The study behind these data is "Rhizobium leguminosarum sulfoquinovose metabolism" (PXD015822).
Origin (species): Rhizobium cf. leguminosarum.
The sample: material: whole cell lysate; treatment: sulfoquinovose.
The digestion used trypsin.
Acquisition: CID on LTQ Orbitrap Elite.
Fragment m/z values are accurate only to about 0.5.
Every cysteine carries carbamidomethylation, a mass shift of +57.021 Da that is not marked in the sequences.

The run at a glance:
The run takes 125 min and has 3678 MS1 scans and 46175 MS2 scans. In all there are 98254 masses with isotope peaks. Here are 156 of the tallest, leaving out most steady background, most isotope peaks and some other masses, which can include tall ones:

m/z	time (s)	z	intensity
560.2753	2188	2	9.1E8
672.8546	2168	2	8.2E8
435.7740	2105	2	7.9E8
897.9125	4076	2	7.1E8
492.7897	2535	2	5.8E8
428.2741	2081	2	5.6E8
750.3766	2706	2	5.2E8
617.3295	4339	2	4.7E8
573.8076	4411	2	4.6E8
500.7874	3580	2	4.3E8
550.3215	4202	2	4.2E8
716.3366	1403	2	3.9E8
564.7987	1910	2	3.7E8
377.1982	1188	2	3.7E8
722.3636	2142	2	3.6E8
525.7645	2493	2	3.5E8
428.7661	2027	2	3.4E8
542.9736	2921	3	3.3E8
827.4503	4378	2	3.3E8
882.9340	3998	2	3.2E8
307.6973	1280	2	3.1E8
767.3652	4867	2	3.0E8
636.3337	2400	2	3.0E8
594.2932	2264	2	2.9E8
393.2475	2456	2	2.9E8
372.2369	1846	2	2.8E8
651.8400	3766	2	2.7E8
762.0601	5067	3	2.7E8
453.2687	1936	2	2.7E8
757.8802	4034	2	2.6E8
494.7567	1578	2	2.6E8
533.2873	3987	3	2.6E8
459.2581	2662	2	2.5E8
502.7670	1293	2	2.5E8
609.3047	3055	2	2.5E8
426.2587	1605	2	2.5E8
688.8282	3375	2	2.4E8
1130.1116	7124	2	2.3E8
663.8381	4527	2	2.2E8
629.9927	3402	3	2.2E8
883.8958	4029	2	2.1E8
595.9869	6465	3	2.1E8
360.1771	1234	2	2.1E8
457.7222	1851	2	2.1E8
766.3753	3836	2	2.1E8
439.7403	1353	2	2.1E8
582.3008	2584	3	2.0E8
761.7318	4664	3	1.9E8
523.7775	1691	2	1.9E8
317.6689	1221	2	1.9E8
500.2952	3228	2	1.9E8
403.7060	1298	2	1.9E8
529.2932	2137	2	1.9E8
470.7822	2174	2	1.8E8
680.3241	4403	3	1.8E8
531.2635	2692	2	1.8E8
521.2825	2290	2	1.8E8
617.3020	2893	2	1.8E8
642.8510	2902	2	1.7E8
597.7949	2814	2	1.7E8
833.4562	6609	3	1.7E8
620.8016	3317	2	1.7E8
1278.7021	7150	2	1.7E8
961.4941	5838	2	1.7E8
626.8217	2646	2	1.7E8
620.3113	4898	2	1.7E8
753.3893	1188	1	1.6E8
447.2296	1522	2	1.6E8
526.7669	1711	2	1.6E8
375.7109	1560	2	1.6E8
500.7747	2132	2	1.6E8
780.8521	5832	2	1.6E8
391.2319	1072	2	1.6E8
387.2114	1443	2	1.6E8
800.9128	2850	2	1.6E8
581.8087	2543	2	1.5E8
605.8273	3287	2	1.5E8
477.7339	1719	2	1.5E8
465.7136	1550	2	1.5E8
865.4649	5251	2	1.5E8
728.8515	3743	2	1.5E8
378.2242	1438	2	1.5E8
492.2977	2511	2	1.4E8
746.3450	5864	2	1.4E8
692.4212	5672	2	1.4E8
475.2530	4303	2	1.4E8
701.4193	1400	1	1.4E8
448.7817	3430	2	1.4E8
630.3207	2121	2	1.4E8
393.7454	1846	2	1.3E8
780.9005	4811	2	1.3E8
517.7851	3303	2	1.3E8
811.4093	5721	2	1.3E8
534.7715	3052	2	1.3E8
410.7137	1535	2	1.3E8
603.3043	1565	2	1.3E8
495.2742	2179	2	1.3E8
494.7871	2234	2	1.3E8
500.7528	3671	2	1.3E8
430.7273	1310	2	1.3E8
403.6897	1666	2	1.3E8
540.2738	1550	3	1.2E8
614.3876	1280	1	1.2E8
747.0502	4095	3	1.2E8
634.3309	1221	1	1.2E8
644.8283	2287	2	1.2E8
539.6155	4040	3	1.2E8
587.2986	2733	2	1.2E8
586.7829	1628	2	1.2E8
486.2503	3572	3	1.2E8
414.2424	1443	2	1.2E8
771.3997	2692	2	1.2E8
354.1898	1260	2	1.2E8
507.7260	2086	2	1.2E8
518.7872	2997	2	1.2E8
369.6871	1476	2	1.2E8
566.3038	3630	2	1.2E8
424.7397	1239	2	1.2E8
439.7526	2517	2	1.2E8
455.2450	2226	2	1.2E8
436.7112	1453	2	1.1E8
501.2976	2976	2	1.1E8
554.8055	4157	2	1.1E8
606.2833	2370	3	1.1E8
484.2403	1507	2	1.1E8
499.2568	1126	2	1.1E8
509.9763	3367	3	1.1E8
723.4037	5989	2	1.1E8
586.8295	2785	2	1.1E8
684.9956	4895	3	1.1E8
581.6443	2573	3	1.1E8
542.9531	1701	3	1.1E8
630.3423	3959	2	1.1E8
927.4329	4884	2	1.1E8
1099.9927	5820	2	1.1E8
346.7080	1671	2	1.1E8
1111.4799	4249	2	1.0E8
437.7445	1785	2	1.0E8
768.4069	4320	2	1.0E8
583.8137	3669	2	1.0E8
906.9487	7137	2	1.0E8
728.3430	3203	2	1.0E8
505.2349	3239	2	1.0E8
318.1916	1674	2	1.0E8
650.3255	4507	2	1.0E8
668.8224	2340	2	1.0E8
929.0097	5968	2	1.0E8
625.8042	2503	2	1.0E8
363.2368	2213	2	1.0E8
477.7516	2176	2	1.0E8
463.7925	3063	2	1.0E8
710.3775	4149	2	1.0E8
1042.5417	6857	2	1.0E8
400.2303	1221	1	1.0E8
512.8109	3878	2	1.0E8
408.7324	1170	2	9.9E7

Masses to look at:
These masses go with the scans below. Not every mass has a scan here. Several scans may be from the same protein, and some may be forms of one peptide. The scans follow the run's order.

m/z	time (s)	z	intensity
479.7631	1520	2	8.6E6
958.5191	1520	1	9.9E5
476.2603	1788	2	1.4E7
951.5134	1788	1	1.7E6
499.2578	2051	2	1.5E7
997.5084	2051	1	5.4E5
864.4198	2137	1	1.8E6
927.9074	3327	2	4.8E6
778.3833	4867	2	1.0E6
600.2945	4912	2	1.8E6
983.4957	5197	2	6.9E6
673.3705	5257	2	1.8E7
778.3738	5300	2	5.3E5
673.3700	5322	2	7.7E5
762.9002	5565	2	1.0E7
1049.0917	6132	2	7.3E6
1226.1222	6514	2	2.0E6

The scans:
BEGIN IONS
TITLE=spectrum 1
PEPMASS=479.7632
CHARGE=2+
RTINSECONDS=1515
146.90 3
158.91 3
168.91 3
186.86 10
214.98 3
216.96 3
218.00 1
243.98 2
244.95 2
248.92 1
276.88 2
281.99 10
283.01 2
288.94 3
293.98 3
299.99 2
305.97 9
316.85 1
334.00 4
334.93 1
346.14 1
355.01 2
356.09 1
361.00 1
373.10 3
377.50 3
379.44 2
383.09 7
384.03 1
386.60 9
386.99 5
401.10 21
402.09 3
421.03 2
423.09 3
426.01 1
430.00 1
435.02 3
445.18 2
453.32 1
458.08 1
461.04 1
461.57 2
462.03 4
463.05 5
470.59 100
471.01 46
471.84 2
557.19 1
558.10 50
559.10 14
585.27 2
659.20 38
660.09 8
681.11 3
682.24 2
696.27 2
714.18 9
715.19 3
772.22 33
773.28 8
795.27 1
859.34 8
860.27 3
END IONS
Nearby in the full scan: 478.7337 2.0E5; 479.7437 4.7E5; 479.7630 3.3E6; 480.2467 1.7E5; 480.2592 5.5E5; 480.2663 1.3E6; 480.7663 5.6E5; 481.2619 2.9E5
Match: VSLTPDQAK
Confidence: high, 99%
Ion assignments: 146.90 y1, 158.91 a2, 168.91 b2-H2O, 186.86 b2, 281.99 b3-H2O, 373.10 a4, 383.09 b4-H2O, 384.03 b4-H2O isotope, 386.60 y7^2, 401.10 b4, 402.09 b4 isotope, 470.59 prec-H2O^2, 558.10 y5, 559.10 y5 isotope, 585.27 a6, 659.20 y6, 660.09 y6 isotope, 772.22 y7, 773.28 y7 isotope, 859.34 y8, 860.27 y8 isotope

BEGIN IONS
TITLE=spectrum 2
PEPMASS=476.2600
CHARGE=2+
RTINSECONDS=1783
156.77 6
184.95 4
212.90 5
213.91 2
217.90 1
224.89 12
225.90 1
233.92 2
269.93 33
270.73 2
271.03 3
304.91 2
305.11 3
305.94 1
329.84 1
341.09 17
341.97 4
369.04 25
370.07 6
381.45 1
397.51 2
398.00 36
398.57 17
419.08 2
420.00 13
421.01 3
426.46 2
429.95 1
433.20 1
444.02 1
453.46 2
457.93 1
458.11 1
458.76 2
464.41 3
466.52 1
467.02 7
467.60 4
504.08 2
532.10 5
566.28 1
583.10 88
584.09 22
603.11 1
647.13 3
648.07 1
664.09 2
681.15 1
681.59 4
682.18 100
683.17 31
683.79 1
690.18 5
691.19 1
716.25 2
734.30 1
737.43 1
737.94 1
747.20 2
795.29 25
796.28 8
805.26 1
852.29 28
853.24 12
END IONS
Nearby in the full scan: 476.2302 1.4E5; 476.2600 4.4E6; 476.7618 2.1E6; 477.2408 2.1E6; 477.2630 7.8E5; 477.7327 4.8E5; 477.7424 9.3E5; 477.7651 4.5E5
Match: VGIVYDSAK
Confidence: high, 99%
Ion assignments: 156.77 b2, 269.93 b3, 305.11 y3, 341.09 a4, 369.04 b4, 370.07 b4 isotope, 398.00 y7^2, 420.00 y4, 421.01 y4 isotope, 426.46 y8^2, 532.10 b5, 583.10 y5, 584.09 y5 isotope, 647.13 b6, 648.07 b6 isotope, 682.18 y6, 683.17 y6 isotope, 795.29 y7, 796.28 y7 isotope, 852.29 y8, 853.24 y8 isotope

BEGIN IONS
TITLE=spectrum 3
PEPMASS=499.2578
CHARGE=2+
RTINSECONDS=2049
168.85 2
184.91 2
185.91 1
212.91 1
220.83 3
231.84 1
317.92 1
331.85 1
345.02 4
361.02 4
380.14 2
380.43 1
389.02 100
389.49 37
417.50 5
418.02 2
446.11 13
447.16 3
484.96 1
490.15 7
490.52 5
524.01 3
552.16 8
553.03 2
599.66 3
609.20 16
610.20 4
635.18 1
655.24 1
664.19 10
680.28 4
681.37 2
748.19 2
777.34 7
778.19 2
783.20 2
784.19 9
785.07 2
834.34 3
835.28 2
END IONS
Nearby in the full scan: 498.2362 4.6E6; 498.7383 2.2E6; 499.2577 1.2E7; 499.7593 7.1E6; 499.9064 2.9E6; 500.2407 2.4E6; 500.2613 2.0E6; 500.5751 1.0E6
Match: YGPAYTIGR
Confidence: high, 99%
Ion assignments: 220.83 b2, 345.02 y3, 361.02 a4, 380.14 y7-H2O^2, 389.02 b4, 389.49 y7^2, 446.11 y4, 447.16 y4 isotope, 490.15 prec-H2O^2, 552.16 b5, 553.03 b5 isotope, 609.20 y5, 610.20 y5 isotope, 635.18 b6-H2O, 680.28 y6, 681.37 y6 isotope, 748.19 b7-H2O, 777.34 y7, 778.19 y7 isotope, 834.34 y8, 835.28 y8 isotope

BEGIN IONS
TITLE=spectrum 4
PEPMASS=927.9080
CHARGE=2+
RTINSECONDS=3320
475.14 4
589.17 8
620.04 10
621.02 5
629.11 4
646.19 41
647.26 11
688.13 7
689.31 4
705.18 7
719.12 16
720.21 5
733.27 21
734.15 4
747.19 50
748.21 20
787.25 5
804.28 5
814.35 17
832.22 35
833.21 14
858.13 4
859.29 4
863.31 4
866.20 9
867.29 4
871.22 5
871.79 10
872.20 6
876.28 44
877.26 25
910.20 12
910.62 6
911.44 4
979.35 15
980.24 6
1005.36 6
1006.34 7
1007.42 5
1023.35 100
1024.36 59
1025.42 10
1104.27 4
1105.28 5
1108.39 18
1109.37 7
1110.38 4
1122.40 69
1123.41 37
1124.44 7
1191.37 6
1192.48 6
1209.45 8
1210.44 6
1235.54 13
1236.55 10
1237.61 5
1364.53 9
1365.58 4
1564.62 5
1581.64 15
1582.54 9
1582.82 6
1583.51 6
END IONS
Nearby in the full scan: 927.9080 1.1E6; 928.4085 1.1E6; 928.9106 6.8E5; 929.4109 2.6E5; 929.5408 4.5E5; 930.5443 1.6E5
Match: ICGCEIVFETGNNADR
Confidence: high, 99%
Ion assignments: 475.14 y4, 589.17 y5, 620.04 b5, 621.02 b5 isotope, 629.11 y6-NH3, 646.19 y6, 647.26 y6 isotope, 705.18 a6, 733.27 b6, 734.15 b6 isotope, 747.19 y7, 748.21 y7 isotope, 804.28 a7, 814.35 b7-H2O, 832.22 b7, 833.21 b7 isotope, 859.29 y8-NH3, 871.79 y15^2, 876.28 y8, 877.26 y8 isotope, 979.35 b8, 980.24 b8 isotope, 1005.36 y9-H2O, 1006.34 y9-NH3, 1007.42 y9-NH3 isotope, 1023.35 y9, 1024.36 y9 isotope, 1108.39 b9, 1109.37 b9 isotope, 1122.40 y10, 1123.41 y10 isotope, 1191.37 b10-H2O, 1209.45 b10, 1210.44 b10 isotope, 1235.54 y11, 1236.55 y11 isotope, 1364.53 y12, 1365.58 y12 isotope, 1564.62 y14-NH3, 1581.64 y14, 1582.54 y14 isotope

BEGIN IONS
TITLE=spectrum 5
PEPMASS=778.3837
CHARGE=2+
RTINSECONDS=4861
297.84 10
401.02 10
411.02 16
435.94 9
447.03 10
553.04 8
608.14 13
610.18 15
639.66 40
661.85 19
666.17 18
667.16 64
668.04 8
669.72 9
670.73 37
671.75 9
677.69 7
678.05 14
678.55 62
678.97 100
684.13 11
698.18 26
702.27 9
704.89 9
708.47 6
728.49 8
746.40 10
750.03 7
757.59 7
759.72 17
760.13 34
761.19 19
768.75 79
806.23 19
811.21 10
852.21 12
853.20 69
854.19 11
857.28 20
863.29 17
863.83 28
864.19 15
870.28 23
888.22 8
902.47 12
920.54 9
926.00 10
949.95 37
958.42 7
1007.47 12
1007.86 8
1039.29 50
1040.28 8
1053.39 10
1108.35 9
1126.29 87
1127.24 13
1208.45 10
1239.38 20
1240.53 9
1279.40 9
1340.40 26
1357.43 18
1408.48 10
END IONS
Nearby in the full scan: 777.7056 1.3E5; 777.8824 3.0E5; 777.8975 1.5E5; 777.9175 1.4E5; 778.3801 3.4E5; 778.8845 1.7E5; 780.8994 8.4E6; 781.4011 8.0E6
Match: TLTISWWGYNGEK with an M+1 precursor
Confidence: high, 99%
Ion assignments: 401.02 a4, 411.02 b4-H2O, 447.03 y4, 610.18 y5, 667.16 y6, 668.04 y6 isotope, 670.73 y11^2, 684.13 b6-H2O, 702.27 b6, 768.75 prec-H2O^2, 853.20 y7, 854.19 y7 isotope, 870.28 b7-H2O, 888.22 b7, 1039.29 y8, 1040.28 y8 isotope, 1108.35 b9, 1126.29 y9, 1127.24 y9 isotope, 1239.38 y10, 1240.53 y10 isotope, 1279.40 b11, 1340.40 y11, 1408.48 b12

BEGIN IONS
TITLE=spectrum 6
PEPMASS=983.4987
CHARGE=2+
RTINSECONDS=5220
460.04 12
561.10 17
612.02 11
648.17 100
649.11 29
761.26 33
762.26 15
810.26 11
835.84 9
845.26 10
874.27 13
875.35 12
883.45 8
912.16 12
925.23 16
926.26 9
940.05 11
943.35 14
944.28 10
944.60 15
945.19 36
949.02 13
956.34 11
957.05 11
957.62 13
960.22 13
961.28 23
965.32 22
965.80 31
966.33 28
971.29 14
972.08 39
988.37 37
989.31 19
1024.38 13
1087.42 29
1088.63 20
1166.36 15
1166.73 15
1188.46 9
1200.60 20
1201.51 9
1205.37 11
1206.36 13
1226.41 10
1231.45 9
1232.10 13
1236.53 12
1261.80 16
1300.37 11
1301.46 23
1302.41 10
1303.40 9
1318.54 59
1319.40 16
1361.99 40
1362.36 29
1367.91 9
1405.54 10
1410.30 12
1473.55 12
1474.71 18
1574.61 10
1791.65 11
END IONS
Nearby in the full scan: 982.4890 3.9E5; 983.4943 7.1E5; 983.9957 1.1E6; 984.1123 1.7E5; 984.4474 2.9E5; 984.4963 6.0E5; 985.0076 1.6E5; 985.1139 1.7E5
Match: NYNTGSELVNLISTGEVR
Confidence: high, 99%
Ion assignments: 460.04 y4, 561.10 y5, 648.17 y6, 649.11 y6 isotope, 761.26 y7, 762.26 y7 isotope, 874.27 y8, 960.22 b9-H2O, 961.28 b9-NH3, 988.37 y9, 989.31 y9 isotope, 1087.42 y10, 1188.46 b11-NH3, 1200.60 y11, 1201.51 y11 isotope, 1205.37 b11, 1301.46 b12-NH3, 1302.41 b12-NH3 isotope, 1318.54 b12, 1319.40 b12 isotope, 1405.54 b13, 1473.55 y14, 1574.61 y15, 1791.65 b17

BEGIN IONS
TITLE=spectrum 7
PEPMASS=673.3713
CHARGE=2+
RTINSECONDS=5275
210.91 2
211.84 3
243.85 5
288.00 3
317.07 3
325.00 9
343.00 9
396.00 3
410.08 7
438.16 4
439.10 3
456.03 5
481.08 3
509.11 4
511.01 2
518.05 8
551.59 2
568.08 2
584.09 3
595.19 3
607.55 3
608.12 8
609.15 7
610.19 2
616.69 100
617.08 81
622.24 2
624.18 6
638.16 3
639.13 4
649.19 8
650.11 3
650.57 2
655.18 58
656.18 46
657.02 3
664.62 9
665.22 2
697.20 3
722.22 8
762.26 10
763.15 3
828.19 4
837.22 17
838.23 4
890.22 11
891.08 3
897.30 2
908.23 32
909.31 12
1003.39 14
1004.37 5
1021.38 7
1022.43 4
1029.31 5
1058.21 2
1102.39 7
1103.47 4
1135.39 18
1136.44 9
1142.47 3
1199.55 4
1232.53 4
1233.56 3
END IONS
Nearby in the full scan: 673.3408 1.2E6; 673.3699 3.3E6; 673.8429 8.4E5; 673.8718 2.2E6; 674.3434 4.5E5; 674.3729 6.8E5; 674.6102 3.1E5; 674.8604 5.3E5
Match: IPNLADIYELGK
Confidence: high, 99%
Ion assignments: 210.91 b2, 317.07 y3, 325.00 b3, 438.16 b4, 481.08 a5, 509.11 b5, 609.15 y5, 610.19 y5 isotope, 616.69 y11^2, 624.18 b6, 722.22 y6, 837.22 y7, 838.23 y7 isotope, 890.22 y8-H2O, 891.08 y8-H2O isotope, 908.23 y8, 909.31 y8 isotope, 1003.39 y9-H2O, 1021.38 y9, 1022.43 y9 isotope, 1029.31 b9, 1135.39 y10, 1136.44 y10 isotope, 1142.47 b10, 1199.55 b11, 1232.53 y11, 1233.56 y11 isotope

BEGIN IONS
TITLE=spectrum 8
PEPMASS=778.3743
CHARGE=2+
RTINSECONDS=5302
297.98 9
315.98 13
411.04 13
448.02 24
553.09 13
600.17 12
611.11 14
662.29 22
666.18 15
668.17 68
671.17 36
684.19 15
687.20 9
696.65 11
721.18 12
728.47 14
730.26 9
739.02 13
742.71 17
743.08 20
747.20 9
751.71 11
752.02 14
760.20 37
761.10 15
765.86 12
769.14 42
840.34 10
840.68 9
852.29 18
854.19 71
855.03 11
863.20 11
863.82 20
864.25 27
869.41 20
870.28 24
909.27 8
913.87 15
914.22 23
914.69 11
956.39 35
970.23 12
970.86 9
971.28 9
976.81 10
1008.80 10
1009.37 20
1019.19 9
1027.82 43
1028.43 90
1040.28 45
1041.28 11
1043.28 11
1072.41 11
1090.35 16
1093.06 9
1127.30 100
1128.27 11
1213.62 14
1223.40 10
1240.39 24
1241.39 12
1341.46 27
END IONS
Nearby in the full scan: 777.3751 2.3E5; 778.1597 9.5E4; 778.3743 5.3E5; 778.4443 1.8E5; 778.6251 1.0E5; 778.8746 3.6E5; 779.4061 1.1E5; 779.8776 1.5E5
Match: TLTISWWGYN[+0.9840]GEK
Confidence: high, 98%
Ion assignments: 297.98 b3-H2O, 315.98 b3 or y3-NH3, 411.04 b4-H2O, 448.02 y4, 611.11 y5, 668.17 y6, 671.17 y11^2, 684.19 b6-H2O, 769.14 prec-H2O^2, 854.19 y7, 855.03 y7 isotope, 870.28 b7-H2O, 1040.28 y8, 1041.28 y8 isotope, 1090.35 b9-H2O, 1127.30 y9, 1128.27 y9 isotope, 1223.40 b10, 1240.39 y10, 1241.39 y10 isotope, 1341.46 y11

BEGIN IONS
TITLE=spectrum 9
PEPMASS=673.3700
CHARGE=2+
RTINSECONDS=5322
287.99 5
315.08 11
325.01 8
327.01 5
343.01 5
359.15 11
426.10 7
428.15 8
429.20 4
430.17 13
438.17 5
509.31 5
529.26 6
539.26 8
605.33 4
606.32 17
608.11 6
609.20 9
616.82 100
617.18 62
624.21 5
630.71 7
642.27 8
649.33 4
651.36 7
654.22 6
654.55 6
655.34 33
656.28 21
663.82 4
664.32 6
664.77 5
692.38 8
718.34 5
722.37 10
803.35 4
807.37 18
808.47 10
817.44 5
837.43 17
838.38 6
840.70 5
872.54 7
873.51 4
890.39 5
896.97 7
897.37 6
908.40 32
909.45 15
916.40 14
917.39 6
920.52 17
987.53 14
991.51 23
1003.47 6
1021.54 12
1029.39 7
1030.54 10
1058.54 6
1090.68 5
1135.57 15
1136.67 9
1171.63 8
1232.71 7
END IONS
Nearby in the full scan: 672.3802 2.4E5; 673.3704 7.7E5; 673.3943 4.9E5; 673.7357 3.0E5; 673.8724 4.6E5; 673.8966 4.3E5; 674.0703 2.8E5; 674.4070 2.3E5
The same precursor as scan 7. The peaks in common include that scan's y5, y6, y7, y8, y9, y10, y11 and y11^2.
Match: IPNLADIYELGK
Confidence: high, 99%
Ion assignments: 325.01 b3, 428.15 y4-H2O, 438.17 b4, 509.31 b5, 606.32 b6-H2O, 609.20 y5, 616.82 y11^2, 624.21 b6, 664.32 prec-H2O^2, 722.37 y6, 837.43 y7, 838.38 y7 isotope, 872.54 a8, 890.39 y8-H2O, 908.40 y8, 909.45 y8 isotope, 1003.47 y9-H2O, 1021.54 y9, 1029.39 b9, 1135.57 y10, 1136.67 y10 isotope, 1171.63 a11, 1232.71 y11

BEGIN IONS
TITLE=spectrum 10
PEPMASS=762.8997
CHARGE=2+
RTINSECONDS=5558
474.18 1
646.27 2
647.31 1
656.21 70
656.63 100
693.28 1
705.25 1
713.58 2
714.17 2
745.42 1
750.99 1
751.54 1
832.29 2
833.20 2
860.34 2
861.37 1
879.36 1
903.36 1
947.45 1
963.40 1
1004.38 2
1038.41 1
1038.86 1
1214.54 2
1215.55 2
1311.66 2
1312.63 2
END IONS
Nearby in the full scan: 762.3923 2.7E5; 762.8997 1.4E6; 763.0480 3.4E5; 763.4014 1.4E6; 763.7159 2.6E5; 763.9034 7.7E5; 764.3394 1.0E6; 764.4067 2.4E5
Match: VNPPITAWGDLWR
Confidence: high, 99%
Ion assignments: 474.18 y3, 646.27 y5, 647.31 y5 isotope, 656.63 y11^2, 693.28 b7, 832.29 y6, 833.20 y6 isotope, 879.36 b8, 1311.66 y11, 1312.63 y11 isotope

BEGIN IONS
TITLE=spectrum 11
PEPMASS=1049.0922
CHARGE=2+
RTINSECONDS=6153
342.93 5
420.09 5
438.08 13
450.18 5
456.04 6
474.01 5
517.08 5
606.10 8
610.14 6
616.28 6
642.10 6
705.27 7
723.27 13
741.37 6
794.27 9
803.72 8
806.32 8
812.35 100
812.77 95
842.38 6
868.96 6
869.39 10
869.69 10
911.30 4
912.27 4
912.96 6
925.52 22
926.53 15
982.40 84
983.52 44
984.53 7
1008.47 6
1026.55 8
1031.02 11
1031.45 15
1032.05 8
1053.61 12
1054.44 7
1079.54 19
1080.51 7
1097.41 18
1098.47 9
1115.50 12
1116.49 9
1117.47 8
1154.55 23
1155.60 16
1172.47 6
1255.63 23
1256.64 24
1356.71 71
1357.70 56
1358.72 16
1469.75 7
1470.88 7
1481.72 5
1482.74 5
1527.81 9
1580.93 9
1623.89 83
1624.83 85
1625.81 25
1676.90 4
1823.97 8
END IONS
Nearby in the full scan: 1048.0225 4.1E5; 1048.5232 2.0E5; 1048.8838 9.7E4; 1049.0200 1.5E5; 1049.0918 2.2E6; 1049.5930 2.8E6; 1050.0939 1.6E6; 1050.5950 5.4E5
Match: SSVSLPGITTTAGPLVVLEAGK
Confidence: high, 99%
Ion assignments: 456.04 b5-H2O, 610.14 b7-H2O, 616.28 y6, 723.27 b8-H2O, 741.37 b8, 812.35 y17^2, 842.38 b9, 869.39 y18^2, 912.96 y19^2, 925.52 y9, 926.53 y9 isotope, 982.40 y10, 983.52 y10 isotope, 1026.55 b11-H2O, 1053.61 y11, 1054.44 y11 isotope, 1115.50 b12, 1116.49 b12 isotope, 1154.55 y12 or b13-H2O, 1172.47 b13, 1255.63 y13, 1356.71 y14, 1357.70 y14 isotope, 1469.75 y15, 1470.88 y15 isotope, 1481.72 b16, 1482.74 b16 isotope, 1580.93 b17, 1623.89 y17, 1624.83 y17 isotope, 1676.90 b18-NH3, 1823.97 y19

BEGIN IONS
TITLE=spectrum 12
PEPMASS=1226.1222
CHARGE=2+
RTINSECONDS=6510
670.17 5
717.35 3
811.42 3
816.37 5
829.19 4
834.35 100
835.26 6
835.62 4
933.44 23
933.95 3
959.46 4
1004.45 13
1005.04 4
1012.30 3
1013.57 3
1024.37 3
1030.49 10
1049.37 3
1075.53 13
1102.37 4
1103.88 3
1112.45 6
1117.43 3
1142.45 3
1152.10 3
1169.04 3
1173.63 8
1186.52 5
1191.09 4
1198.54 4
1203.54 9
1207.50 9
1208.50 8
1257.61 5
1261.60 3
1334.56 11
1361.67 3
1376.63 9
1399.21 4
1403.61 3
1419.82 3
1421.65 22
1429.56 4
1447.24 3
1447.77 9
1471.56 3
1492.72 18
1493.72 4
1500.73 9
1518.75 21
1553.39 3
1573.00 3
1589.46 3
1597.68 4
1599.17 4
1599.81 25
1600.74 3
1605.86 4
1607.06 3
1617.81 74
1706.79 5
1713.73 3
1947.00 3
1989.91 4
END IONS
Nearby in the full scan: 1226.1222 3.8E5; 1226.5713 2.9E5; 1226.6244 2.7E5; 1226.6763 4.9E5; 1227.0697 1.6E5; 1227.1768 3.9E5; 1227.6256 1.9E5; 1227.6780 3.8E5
Match: VALAQDFTLASMQAAVPTMTWAK
Confidence: high, 99%
Ion assignments: 717.35 a7, 816.37 y7-H2O, 834.35 y7, 835.26 y7 isotope, 933.44 y8, 959.46 b9, 1004.45 y9, 1013.57 b10-NH3, 1030.49 b10, 1075.53 y10, 1117.43 b11, 1186.52 y11-NH3, 1203.54 y11, 1334.56 y12, 1376.63 b13, 1403.61 y13-H2O, 1421.65 y13, 1447.77 b14, 1492.72 y14, 1493.72 y14 isotope, 1500.73 b15-H2O, 1518.75 b15, 1599.81 b16-H2O, 1605.86 y15, 1617.81 b16, 1706.79 y16, 1947.00 b19

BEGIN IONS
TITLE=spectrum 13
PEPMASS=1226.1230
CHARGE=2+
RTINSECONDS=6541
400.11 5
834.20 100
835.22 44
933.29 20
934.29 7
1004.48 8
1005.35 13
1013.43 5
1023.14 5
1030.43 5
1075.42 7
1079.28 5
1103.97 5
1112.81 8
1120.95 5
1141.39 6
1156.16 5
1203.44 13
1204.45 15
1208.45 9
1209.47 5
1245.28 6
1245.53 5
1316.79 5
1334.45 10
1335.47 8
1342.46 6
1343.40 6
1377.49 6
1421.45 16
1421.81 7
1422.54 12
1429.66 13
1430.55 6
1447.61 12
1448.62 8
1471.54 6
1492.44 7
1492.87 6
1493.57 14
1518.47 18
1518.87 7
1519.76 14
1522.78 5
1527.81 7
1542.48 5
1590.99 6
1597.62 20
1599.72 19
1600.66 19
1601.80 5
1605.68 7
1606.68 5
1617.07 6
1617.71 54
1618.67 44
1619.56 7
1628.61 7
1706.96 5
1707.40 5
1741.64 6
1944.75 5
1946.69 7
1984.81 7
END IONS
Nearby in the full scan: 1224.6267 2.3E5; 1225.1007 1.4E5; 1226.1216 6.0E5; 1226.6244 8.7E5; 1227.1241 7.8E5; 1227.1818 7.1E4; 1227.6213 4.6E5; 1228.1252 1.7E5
The same precursor as scan 12. Shared peaks include scan 12's y8, y9, y10, y11, y12, y13, y14 and y15.
Match: VALAQDFTLASMQAAVPTMTWAK
Confidence: high, 99%
Ion assignments: 834.20 y7, 835.22 y7 isotope, 933.29 y8, 934.29 y8 isotope, 1004.48 y9, 1013.43 b10-NH3, 1030.43 b10, 1075.42 y10, 1203.44 y11, 1334.45 y12, 1335.47 y12 isotope, 1421.45 y13, 1429.66 b14-H2O, 1447.61 b14, 1448.62 b14 isotope, 1492.44 y14, 1518.47 b15, 1599.72 b16-H2O, 1605.68 y15, 1606.68 y15 isotope, 1617.71 b16, 1618.67 b16 isotope, 1946.69 b19

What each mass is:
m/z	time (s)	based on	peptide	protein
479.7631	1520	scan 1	VSLTPDQAK	a variant or close relative of ABC transporter substrate-binding protein (A0A7Y2W521)
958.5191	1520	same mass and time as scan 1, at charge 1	VSLTPDQAK	a variant or close relative of ABC transporter substrate-binding protein (A0A7Y2W521)
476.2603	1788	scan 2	VGIVYDSAK	ABC transporter substrate-binding protein (A0A7Y2W521)
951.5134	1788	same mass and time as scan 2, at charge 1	VGIVYDSAK	ABC transporter substrate-binding protein (A0A7Y2W521)
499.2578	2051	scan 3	YGPAYTIGR	ABC transporter substrate-binding protein (A0A7Y2W521)
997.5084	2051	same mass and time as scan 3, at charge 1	YGPAYTIGR	ABC transporter substrate-binding protein (A0A7Y2W521)
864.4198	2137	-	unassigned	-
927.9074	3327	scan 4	ICGCEIVFETGNNADR	ABC transporter substrate-binding protein (A0A7Y2W521)
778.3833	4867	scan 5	TLTISWWGYNGEK with an M+1 precursor	ABC transporter substrate-binding protein (A0A7Y2W521)
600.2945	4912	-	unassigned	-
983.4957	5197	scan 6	NYNTGSELVNLISTGEVR	ABC transporter substrate-binding protein (A0A7Y2W521)
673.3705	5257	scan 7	IPNLADIYELGK	ABC transporter substrate-binding protein (A0A7Y2W521)
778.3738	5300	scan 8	TLTISWWGYN[+0.9840]GEK	ABC transporter substrate-binding protein (A0A7Y2W521)
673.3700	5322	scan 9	IPNLADIYELGK	ABC transporter substrate-binding protein (A0A7Y2W521)
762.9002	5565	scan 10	VNPPITAWGDLWR	ABC transporter substrate-binding protein (A0A7Y2W521)
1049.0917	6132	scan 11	SSVSLPGITTTAGPLVVLEAGK	ABC transporter substrate-binding protein (A0A7Y2W521)
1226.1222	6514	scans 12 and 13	VALAQDFTLASMQAAVPTMTWAK	ABC transporter substrate-binding protein (A0A7Y2W521)

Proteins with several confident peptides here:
- Scans 1, 2, 3, 4, 5, 6, 7, 8, 9, 10, 11, 12 and 13: 10 peptides of ABC transporter substrate-binding protein (HLI17_10805, A0A7Y2W521, Rhizobium laguerreae) or of its close relatives.